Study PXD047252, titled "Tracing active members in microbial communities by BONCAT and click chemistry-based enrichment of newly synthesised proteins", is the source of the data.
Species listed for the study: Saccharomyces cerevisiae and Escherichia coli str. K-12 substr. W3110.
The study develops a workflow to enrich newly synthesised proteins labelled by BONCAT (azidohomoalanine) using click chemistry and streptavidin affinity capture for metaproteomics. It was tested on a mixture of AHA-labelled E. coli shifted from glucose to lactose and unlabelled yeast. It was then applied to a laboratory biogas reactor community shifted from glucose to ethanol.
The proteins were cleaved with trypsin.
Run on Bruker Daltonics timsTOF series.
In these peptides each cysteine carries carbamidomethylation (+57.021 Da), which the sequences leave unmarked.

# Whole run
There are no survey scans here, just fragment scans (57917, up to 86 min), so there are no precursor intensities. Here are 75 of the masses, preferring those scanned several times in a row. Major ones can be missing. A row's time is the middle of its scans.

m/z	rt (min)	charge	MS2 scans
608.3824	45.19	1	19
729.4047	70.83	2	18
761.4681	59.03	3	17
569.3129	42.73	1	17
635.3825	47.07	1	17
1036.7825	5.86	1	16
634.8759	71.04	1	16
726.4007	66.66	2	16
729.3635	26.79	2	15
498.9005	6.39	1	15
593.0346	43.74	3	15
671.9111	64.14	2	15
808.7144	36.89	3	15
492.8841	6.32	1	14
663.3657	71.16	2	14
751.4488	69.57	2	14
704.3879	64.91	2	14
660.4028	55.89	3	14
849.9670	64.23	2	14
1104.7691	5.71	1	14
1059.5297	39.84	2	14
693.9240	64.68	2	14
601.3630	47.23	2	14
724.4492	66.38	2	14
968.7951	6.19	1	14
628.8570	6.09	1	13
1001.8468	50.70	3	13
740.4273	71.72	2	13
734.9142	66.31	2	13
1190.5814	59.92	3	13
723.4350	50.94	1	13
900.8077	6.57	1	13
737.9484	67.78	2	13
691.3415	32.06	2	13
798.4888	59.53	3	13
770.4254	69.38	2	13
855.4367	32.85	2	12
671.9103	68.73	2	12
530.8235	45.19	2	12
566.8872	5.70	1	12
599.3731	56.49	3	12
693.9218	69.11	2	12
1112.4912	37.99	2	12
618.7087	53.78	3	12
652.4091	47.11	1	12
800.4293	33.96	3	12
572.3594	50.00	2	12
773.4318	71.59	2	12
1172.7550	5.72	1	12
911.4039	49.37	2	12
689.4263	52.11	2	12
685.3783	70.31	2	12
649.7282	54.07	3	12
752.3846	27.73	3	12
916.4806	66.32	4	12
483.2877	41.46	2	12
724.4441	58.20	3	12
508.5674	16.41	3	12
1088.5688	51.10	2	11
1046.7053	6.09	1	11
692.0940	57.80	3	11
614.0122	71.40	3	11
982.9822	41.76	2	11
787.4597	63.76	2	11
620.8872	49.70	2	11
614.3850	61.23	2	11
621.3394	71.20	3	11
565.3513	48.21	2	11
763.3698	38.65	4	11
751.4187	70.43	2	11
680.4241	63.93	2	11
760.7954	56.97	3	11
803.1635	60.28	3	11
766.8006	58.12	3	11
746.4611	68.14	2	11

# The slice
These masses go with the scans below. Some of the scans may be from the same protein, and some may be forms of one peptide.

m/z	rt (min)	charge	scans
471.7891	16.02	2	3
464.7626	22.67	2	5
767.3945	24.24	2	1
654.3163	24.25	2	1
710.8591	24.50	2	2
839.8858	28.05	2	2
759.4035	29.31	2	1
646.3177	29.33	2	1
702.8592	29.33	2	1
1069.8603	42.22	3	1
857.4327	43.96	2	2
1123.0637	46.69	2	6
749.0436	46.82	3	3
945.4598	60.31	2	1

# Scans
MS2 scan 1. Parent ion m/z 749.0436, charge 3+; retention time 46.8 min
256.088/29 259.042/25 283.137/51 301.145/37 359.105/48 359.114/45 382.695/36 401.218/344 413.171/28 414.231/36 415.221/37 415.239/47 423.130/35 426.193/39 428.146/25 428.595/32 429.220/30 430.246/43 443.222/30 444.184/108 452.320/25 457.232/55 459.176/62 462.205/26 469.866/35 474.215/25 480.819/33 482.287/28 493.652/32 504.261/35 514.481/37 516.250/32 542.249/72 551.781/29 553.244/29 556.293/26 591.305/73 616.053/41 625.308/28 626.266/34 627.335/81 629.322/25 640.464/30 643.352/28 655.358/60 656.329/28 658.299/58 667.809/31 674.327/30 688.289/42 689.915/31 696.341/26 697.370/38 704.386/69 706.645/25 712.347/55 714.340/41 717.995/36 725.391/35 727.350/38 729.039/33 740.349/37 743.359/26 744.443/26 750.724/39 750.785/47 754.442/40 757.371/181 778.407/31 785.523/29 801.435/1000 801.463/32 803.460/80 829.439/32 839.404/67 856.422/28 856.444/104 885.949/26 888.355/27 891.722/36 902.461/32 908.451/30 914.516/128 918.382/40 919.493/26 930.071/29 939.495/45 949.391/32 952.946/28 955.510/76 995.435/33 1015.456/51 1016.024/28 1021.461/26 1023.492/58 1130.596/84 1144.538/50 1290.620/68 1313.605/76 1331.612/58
Best match: NSVIDEVVVCDTIPLSDEIK, 0.99
Source protein: Ribose-phosphate pyrophosphokinase (prs, P0A719)
Fragment matches: 283.137 is b3-H2O, 301.145 is b3, 401.218 is y7++, 414.231 is b4, 415.221 is int(SVID), 457.232 is int(VIDE), 504.261 is y4, 591.305 is y5, 658.299 is b6, 704.386 is y6, 740.349 is b7-NH3, 743.359 is p-NH3+++, 757.371 is b7, 801.435 is y7, 839.404 is b8-NH3, 856.444 is b8, 914.516 is y8, 955.510 is b9, 1130.596 is y10, 1290.620 is y11, 1313.605 is b12-H2O, 1331.612 is b12

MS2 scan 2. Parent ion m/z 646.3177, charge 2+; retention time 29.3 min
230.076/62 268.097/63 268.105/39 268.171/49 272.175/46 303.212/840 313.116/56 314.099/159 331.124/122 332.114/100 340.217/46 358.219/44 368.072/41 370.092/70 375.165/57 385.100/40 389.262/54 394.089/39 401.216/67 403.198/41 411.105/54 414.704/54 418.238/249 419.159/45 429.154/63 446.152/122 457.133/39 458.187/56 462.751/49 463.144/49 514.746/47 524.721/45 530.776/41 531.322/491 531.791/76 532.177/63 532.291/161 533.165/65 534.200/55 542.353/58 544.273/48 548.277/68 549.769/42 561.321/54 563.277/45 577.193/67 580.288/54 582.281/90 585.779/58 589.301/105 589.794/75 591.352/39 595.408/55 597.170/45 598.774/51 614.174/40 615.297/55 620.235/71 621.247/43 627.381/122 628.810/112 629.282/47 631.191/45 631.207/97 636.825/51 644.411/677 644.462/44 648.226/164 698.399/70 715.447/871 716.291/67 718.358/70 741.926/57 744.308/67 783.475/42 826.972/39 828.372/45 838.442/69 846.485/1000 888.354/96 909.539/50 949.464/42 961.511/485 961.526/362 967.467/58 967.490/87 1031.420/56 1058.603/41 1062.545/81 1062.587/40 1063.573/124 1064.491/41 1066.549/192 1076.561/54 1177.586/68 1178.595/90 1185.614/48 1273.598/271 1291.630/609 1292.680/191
Best match: NDTDMAIIDKR, 0.99
Source protein: Ribose-phosphate pyrophosphokinase (prs, P0A719)
Fragment matches: 230.076 is b2, 303.212 is y2, 313.116 is b3-H2O, 314.099 is b3-NH3, 331.124 is b3, 401.216 is y3-NH3, 418.238 is y3, 419.159 is int(TDMA), 446.152 is b4, 531.322 is y4, 531.791 is y9++, 577.193 is b5, 580.288 is y10-H2O++, 589.301 is y10++, 620.235 is a6, 627.381 is y5-NH3, 631.207 is b6-NH3, 644.411 is y5, 648.226 is b6, 715.447 is y6, 846.485 is y7, 961.511 is y8, 1062.545 is y9, 1177.586 is y10, 1178.595 is y10 13C, 1291.630 is p

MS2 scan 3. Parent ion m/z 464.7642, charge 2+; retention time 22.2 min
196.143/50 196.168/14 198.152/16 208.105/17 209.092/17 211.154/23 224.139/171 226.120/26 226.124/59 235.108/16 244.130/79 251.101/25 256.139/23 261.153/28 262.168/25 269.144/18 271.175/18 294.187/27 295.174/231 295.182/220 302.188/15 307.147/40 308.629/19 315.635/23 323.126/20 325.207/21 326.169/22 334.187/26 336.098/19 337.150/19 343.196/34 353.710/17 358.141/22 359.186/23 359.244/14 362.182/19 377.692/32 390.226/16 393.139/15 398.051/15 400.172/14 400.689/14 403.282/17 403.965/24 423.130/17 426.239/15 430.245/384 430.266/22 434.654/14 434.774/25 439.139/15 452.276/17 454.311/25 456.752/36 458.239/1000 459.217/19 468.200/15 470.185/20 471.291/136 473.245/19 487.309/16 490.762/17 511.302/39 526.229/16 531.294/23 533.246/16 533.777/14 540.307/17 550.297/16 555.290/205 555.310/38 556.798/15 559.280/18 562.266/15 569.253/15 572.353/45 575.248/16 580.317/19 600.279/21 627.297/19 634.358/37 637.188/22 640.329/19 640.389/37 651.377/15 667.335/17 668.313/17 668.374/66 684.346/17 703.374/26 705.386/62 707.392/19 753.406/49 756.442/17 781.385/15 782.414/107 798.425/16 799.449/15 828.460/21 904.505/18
Best match: TKNGGPLNK, 0.75
Source protein: Pheromone-regulated membrane protein (PRM3, A6ZW61, Saccharomyces cerevisiae), if the peptide is right
Fragment matches: 244.130 is y2-NH3, 261.153 is y2, 269.144 is b6-H2O++, 458.239 is b5, 471.291 is y4, 555.290 is b6, 668.374 is b7, 782.414 is b8

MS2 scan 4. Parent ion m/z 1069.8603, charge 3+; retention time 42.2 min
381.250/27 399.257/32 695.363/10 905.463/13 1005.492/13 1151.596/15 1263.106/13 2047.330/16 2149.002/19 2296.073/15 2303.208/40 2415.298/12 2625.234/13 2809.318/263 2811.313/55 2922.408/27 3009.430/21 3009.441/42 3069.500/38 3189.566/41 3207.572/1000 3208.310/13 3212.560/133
Best match: VVSLPSTDIFDAQDEEYRESVLPSNVAAR, 0.60
Source protein: Transketolase 2 (tktB, P33570), if the peptide is right
Fragment matches: 381.250 is b4-H2O, 399.257 is b4, 2149.002 is y19, 2296.073 is y20, 2625.234 is y23, 2809.318 is y25, 2922.408 is y26, 3009.441 is y27, 3207.572 is p

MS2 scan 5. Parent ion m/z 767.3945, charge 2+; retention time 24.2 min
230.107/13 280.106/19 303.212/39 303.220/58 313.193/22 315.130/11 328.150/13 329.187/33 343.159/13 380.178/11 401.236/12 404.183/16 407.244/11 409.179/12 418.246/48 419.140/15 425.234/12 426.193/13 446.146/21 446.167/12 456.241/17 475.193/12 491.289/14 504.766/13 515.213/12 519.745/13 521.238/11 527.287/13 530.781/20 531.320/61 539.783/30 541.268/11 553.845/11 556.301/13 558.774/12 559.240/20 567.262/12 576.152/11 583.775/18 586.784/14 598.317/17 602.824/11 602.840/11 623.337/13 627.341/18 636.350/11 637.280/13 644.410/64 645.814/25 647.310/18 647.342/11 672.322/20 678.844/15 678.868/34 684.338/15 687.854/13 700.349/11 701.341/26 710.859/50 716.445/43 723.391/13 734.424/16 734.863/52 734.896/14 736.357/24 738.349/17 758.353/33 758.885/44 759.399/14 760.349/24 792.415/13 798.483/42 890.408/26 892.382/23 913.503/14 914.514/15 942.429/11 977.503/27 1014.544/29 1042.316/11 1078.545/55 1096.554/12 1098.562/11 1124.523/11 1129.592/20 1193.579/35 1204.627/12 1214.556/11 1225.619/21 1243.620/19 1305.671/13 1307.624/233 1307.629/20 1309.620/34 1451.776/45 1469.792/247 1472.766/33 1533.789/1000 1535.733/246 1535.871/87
Relative to scan 2, the neutral mass is about 242.15 Da heavier. Recurring here: that scan's y2, y3, y4 and y5.
Best match: LLNDTDM[Oxidation]AIIDKR, 0.99
Source protein: Ribose-phosphate pyrophosphokinase (prs, P0A719)
Fragment matches: 303.212 is y2, 343.159 is int(LND), 418.246 is y3, 456.241 is b4, 530.781 is y9-H2O++, 531.320 is y4, 539.783 is y9++, 644.410 is y5, 645.814 is y11-NH3++, 672.322 is b6, 710.859 is y12++, 758.885 is p-NH3++, 798.483 is y7-CH4SO, 890.408 is b8, 913.503 is y8-CH4SO, 914.514 is y8-CH4SO 13C, 977.503 is y8, 1078.545 is y9, 1098.562 is b10-H2O, 1193.579 is y10, 1214.556 is b11-NH3, 1243.620 is y11-CH4SO, 1307.624 is y11, 1533.789 is p

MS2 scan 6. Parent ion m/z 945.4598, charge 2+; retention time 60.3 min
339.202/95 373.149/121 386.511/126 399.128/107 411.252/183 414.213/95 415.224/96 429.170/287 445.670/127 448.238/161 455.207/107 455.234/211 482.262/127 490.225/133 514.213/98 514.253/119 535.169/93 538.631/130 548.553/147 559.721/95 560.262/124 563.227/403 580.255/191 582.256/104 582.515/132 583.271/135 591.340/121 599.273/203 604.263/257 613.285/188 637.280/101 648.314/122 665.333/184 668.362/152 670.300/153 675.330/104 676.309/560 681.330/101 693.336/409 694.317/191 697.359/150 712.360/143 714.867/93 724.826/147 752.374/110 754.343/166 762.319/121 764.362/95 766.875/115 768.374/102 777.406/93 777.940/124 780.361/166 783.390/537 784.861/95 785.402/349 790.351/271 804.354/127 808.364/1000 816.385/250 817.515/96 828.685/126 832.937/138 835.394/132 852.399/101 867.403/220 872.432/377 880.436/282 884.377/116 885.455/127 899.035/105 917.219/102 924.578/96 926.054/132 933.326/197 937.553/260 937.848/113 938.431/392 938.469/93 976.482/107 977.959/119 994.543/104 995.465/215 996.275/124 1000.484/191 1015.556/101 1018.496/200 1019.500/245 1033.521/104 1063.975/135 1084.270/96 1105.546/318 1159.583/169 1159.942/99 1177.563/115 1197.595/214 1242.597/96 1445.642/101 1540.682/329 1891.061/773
Best match: GFNNFIDPISPDELAGLA, 0.90
Source protein: Ribosomal protein uL16 3-hydroxylase (roxA, P27431)
Fragment matches: 563.227 is b5-NH3, 580.255 is b5, 583.271 is int(PDELAG), 675.330 is b6-H2O, 676.309 is b6-NH3, 693.336 is b6, 785.402 is y8, 790.351 is b7-H2O, 808.364 is b7, 872.432 is y9, 1000.484 is b9-H2O, 1018.496 is b9, 1019.500 is b9 13C, 1105.546 is b10, 1197.595 is y12

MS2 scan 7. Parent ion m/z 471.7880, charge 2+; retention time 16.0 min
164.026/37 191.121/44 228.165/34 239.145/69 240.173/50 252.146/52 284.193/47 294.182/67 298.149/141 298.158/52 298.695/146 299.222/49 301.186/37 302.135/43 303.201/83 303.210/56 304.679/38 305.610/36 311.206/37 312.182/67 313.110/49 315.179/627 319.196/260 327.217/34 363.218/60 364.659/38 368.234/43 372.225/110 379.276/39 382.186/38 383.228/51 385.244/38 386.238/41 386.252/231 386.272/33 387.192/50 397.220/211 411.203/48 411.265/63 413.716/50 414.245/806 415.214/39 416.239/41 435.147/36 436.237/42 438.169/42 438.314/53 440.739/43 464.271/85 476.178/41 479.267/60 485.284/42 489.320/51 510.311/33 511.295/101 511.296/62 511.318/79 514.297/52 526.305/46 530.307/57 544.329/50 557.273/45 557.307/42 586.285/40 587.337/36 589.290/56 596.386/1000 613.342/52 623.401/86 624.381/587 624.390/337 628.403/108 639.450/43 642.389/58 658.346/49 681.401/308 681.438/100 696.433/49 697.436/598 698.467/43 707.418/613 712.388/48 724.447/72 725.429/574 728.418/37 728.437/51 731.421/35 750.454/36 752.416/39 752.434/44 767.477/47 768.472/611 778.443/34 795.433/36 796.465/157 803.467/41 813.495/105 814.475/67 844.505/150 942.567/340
Best match: SARVPITAK, 0.99
Source protein: Ribose-phosphate pyrophosphokinase (prs, P0A719)
Fragment matches: 298.149 is b3-NH3, 301.186 is y3-H2O, 315.179 is b3, 319.196 is y3, 363.218 is b7++, 383.228 is int(PITA), 386.252 is a4, 397.220 is b4-NH3, 414.245 is b4, 511.296 is b5, 511.318 is y5-H2O, 596.386 is a6, 624.381 is b6, 628.403 is y6, 697.436 is a7, 707.418 is b7-H2O, 725.429 is b7, 767.477 is y7-NH3, 768.472 is a8, 796.465 is b8, 942.567 is p

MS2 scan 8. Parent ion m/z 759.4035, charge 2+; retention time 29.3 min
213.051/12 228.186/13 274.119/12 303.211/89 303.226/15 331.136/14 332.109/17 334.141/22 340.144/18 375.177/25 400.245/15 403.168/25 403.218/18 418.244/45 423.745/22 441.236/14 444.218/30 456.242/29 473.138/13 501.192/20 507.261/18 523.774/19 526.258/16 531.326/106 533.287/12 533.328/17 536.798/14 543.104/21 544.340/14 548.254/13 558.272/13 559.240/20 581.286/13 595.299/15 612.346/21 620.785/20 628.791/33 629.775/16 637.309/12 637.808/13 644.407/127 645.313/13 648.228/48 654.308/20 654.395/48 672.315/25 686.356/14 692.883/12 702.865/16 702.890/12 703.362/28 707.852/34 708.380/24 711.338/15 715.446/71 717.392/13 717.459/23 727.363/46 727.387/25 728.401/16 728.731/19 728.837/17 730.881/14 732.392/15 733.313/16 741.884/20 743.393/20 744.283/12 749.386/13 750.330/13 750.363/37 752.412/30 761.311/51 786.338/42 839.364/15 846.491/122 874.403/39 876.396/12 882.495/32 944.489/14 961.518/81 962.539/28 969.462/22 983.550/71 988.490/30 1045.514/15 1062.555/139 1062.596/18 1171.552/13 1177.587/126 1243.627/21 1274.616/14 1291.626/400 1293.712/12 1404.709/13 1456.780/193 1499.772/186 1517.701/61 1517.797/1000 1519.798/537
Relative to scan 5, the neutral mass is about 15.98 Da lighter. Recurring here: that scan's b4, b6, y2, y3, y4 and y5. Shifted by that mass, divided by the ion's charge: scan 5's y8 to 961.518, y9 to 1062.555, y10 to 1177.587, y11 to 1291.626, y12++ to 702.865.
Best match: LLNDTDMAIIDKR, 0.99
Source protein: Ribose-phosphate pyrophosphokinase (prs, P0A719)
Fragment matches: 303.211 is y2, 332.109 is int(DTD), 418.244 is y3, 423.745 is y7++, 456.242 is b4, 531.326 is y4, 637.309 is y11-H2O++, 637.808 is y11-NH3++, 644.407 is y5, 654.308 is b6-H2O, 672.315 is b6, 702.865 is y12++, 715.446 is y6, 786.338 is b7-NH3, 846.491 is y7, 874.403 is b8, 944.489 is y8-NH3, 961.518 is y8, 969.462 is b9-H2O, 1062.555 is y9, 1177.587 is y10, 1274.616 is y11-NH3, 1291.626 is y11, 1404.709 is y12, 1517.797 is p

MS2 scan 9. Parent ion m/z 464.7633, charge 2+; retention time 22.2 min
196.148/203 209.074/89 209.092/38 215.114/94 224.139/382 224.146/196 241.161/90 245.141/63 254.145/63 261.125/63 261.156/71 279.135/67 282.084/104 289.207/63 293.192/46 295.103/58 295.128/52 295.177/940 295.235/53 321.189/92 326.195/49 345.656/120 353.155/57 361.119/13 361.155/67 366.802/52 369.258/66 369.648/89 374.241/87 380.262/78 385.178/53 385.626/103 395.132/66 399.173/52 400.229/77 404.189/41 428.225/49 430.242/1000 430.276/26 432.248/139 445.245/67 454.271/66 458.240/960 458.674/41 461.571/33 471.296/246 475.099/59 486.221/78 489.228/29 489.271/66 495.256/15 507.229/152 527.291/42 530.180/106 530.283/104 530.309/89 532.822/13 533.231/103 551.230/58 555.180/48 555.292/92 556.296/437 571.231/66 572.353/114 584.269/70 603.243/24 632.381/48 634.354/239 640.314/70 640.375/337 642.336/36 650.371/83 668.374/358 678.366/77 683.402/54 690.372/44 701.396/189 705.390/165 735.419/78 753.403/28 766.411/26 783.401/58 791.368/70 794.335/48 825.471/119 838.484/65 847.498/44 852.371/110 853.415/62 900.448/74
Best match: TKNGGPLNK, 0.80
Source protein: Pheromone-regulated membrane protein (PRM3, A6ZW61, Saccharomyces cerevisiae), if the peptide is right
Fragment matches: 261.156 is y2, 374.241 is y3, 430.242 is a5, 454.271 is y4-NH3, 458.240 is b5, 471.296 is y4, 555.292 is b6, 650.371 is b7-H2O, 668.374 is b7

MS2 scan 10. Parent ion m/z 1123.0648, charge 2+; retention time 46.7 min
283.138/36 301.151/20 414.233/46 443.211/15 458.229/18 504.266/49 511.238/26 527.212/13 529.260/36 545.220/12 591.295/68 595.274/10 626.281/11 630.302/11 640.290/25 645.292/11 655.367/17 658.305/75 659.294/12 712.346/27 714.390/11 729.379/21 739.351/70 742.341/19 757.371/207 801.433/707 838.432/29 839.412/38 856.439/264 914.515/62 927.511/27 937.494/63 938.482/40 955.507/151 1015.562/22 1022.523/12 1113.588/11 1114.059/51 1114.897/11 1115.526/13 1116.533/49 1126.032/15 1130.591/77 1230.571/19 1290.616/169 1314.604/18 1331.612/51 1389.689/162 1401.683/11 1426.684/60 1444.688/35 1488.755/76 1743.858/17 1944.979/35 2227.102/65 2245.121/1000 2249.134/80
The same neutral mass as scan 1, at another charge and at about the same time. The peaks in common include that scan's b9, b12, y4, y5, y7, y8, y10 and y11.
Best match: NSVIDEVVVCDTIPLSDEIK, 0.99
Source protein: Ribose-phosphate pyrophosphokinase (prs, P0A719)
Fragment matches: 283.138 is b3-H2O, 301.151 is b3, 414.233 is b4, 443.211 is int(DEVV), 504.266 is y4, 529.260 is b5, 591.295 is y5, 640.290 is b6-H2O, 658.305 is b6, 729.379 is a7, 739.351 is b7-H2O, 757.371 is b7, 801.433 is y7, 838.432 is b8-H2O, 839.412 is b8-NH3, 856.439 is b8, 914.515 is y8, 927.511 is a9, 937.494 is b9-H2O, 938.482 is b9-NH3, 955.507 is b9, 1015.562 is y9, 1022.523 is y18++, 1114.059 is p-H2O++, 1115.526 is b10, 1130.591 is y10, 1230.571 is b11, 1290.616 is y11, 1331.612 is b12, 1389.689 is y12, 1426.684 is b13-H2O, 1444.688 is b13, 1488.755 is y13, 1944.979 is y17, 2245.121 is p

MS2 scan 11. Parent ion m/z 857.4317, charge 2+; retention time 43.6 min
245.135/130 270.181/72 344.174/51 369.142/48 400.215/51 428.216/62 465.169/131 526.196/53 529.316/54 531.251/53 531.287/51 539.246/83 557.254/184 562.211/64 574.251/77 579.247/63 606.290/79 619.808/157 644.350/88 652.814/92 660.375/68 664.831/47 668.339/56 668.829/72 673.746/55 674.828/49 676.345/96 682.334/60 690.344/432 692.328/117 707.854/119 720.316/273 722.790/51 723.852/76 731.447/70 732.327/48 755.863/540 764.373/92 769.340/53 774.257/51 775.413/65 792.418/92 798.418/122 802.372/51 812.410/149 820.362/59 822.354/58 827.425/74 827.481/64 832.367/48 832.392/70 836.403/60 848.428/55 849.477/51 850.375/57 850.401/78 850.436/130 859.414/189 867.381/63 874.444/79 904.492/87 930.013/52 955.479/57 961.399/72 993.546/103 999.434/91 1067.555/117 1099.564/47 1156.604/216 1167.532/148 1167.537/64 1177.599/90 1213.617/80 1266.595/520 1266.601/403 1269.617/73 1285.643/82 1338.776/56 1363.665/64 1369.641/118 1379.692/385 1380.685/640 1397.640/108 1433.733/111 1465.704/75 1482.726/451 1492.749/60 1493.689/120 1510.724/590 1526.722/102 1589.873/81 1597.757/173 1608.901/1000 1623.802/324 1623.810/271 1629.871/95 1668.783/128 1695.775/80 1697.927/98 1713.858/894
Best match: unidentified

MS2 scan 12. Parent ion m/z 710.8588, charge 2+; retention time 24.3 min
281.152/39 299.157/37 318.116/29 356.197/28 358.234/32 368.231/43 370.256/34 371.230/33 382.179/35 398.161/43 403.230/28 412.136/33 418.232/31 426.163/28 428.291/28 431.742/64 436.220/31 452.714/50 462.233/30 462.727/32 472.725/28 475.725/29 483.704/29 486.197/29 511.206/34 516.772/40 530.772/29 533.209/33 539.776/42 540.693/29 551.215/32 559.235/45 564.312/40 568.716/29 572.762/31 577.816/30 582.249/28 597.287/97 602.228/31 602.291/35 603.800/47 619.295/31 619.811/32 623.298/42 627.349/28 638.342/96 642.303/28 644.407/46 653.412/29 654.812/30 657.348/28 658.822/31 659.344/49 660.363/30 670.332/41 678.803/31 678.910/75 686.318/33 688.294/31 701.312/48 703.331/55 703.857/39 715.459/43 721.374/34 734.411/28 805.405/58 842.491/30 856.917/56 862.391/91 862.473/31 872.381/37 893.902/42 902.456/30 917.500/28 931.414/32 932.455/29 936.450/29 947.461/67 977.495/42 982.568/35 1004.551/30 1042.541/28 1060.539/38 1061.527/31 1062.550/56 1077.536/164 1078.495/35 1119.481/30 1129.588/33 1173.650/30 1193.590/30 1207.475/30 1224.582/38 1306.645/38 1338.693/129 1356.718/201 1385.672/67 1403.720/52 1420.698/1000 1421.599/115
Relative to scan 5, this peptide measures about 113.07 Da lighter. Shared peaks include scan 5's y5, y8, y9++ and y10.
Best match: LNDTDM[Oxidation]AIIDKR, 0.70
Source protein: Ribose-phosphate pyrophosphokinase (prs, P0A719), if the peptide is right
Fragment matches: 418.232 is y3, 431.742 is y7++, 530.772 is y9-H2O++, 539.776 is y9++, 559.235 is b5, 597.287 is y10++, 644.407 is y5, 715.459 is y6, 862.473 is y7, 872.381 is b8-H2O, 977.495 is y8, 1060.539 is y9-H2O, 1061.527 is y9-NH3, 1193.590 is y10, 1420.698 is p

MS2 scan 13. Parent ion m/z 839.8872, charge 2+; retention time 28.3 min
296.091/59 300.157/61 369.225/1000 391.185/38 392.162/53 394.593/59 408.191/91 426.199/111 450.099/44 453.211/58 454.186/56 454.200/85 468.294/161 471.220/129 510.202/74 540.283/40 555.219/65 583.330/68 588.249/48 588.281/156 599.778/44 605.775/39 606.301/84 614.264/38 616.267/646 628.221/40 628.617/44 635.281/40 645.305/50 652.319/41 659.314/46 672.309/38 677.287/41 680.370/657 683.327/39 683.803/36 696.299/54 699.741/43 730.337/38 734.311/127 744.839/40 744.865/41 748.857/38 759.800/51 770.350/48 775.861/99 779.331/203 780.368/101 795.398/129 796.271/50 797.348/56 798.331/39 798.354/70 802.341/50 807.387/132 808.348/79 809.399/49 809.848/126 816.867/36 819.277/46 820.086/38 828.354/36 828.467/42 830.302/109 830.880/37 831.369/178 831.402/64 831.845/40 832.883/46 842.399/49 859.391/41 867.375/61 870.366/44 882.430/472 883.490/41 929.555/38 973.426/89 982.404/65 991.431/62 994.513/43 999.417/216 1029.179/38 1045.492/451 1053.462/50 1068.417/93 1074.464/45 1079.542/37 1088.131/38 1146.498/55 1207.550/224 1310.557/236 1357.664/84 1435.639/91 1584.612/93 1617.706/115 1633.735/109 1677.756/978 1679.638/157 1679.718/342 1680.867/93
Best match: ELGGNYYSDPDVPPR, 0.99
Source protein: Ribosomal protein uL16 3-hydroxylase (roxA, P27431)
Fragment matches: 300.157 is b3, 369.225 is y3, 453.211 is b5-H2O, 454.200 is b5-NH3, 468.294 is y4, 471.220 is b5, 583.330 is y5, 616.267 is b6-H2O, 680.370 is y6, 779.331 is b7-H2O, 795.398 is y7, 797.348 is b7, 830.880 is p-H2O++, 831.369 is p-NH3++, 882.430 is y8, 999.417 is b9, 1045.492 is y9, 1310.557 is b12

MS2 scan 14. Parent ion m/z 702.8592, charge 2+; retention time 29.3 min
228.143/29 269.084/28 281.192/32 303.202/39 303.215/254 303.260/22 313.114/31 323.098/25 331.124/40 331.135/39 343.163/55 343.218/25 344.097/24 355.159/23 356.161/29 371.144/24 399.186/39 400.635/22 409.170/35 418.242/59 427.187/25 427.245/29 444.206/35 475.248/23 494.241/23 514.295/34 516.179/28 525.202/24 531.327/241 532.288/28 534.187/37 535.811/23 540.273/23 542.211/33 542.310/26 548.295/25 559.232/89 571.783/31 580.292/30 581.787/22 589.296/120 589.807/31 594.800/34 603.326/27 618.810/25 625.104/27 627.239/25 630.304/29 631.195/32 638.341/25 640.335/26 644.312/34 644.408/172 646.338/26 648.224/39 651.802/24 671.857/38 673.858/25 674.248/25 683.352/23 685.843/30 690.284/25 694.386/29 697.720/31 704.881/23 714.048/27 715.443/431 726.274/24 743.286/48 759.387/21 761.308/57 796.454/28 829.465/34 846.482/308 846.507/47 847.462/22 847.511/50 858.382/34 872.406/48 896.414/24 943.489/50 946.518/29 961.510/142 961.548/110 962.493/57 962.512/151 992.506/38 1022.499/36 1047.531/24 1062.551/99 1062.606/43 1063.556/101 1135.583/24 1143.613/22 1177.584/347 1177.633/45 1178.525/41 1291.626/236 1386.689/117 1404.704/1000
Relative to scan 2, this peptide measures about 113.08 Da heavier. Recurring here: that scan's y4, y5, y6, y7, y8, y9, y10 and y10++. Shifted by that mass: that scan's b2 to 343.163 (b3 here), b3 to 444.206 (b4 here), b4 to 559.232 (b5 here), b5 to 690.284 (b6 here), b6 to 761.308 (b7 here).
Best match: LNDTDMAIIDKR, 0.99
Source protein: Ribose-phosphate pyrophosphokinase (prs, P0A719)
Fragment matches: 303.215 is y2, 313.114 is int(NDT-H2O), 331.124 is int(NDT), 343.163 is b3, 418.242 is y3, 427.187 is b4-NH3, 444.206 is b4, 514.295 is y4-NH3, 531.327 is y4, 542.211 is b5-NH3, 559.232 is b5, 580.292 is y10-H2O++, 589.296 is y10++, 644.408 is y5, 690.284 is b6, 715.443 is y6, 761.308 is b7, 829.465 is y7-NH3, 846.482 is y7, 943.489 is y8-H2O, 961.510 is y8, 962.512 is y8 13C, 1062.551 is y9, 1063.556 is y9 13C, 1177.584 is y10, 1291.626 is y11, 1404.704 is p

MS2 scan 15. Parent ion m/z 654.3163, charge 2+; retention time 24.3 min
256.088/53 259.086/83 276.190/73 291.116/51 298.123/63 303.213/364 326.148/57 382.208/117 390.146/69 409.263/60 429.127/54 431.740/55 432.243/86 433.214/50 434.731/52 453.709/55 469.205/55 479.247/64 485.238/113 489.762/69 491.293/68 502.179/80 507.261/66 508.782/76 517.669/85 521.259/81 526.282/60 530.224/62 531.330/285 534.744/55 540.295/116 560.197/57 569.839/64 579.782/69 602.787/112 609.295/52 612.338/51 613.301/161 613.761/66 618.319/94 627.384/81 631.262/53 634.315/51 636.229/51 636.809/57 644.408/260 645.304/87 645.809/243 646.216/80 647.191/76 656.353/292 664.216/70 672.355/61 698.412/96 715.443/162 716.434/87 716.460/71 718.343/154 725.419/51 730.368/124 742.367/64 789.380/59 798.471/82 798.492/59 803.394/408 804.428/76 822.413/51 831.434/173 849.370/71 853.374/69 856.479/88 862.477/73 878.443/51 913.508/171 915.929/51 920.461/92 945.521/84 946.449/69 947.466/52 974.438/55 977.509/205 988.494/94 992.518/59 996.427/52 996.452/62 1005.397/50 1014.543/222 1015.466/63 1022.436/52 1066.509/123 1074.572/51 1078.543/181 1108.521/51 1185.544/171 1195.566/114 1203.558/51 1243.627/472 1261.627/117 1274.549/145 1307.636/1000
Against scan 2, the neutral mass is about 16.00 Da heavier. Recurring here: scan 2's y2, y4, y5 and y6. Shifted by that mass: that scan's b6 to 664.216, y7 to 862.477, y8 to 977.509, y9 to 1078.543.
Best match: NDTDM[Oxidation]AIIDKR, 0.99
Source protein: Ribose-phosphate pyrophosphokinase (prs, P0A719)
Fragment matches: 303.213 is y2, 429.127 is b4-NH3, 431.740 is y7++, 531.330 is y4, 627.384 is y5-NH3, 636.229 is a6, 644.408 is y5, 645.304 is p-H2O++, 645.809 is p-NH3++, 646.216 is b6-H2O, 647.191 is b6-NH3, 664.216 is b6, 698.412 is y6-NH3, 715.443 is y6, 862.477 is y7, 913.508 is y8-CH4SO, 977.509 is y8, 1078.543 is y9

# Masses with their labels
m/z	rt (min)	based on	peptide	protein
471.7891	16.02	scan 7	SARVPITAK	prs
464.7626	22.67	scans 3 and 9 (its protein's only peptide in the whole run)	TKNGGPLNK (uncertain)	PRM3, if the peptide is right (rests on one peptide)
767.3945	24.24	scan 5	LLNDTDM[Oxidation]AIIDKR	prs
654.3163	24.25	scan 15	NDTDM[Oxidation]AIIDKR	prs
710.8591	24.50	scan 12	LNDTDM[Oxidation]AIIDKR (uncertain)	prs, if the peptide is right
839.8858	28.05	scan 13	ELGGNYYSDPDVPPR	roxA
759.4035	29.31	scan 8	LLNDTDMAIIDKR	prs
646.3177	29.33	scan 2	NDTDMAIIDKR	prs
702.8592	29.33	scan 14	LNDTDMAIIDKR	prs
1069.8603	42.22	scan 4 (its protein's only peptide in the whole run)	VVSLPSTDIFDAQDEEYRESVLPSNVAAR (uncertain)	tktB, if the peptide is right (rests on one peptide)
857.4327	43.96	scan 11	unassigned	-
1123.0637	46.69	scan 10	NSVIDEVVVCDTIPLSDEIK	prs
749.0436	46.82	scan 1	NSVIDEVVVCDTIPLSDEIK	prs
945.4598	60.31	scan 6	GFNNFIDPISPDELAGLA	roxA

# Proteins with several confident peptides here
- Scans 1, 2, 5, 7, 8, 10, 14 and 15: 5 peptides of Ribose-phosphate pyrophosphokinase (prs, P0A719). These scans cover residues 103-111, 183-195 and 263-282 of its 315 residues. Scan 12 may belong here too.
- Scans 6 and 13: 2 peptides of Ribosomal protein uL16 3-hydroxylase (roxA, P27431). These scans cover residues 27-44 and 222-236 of its 373 residues.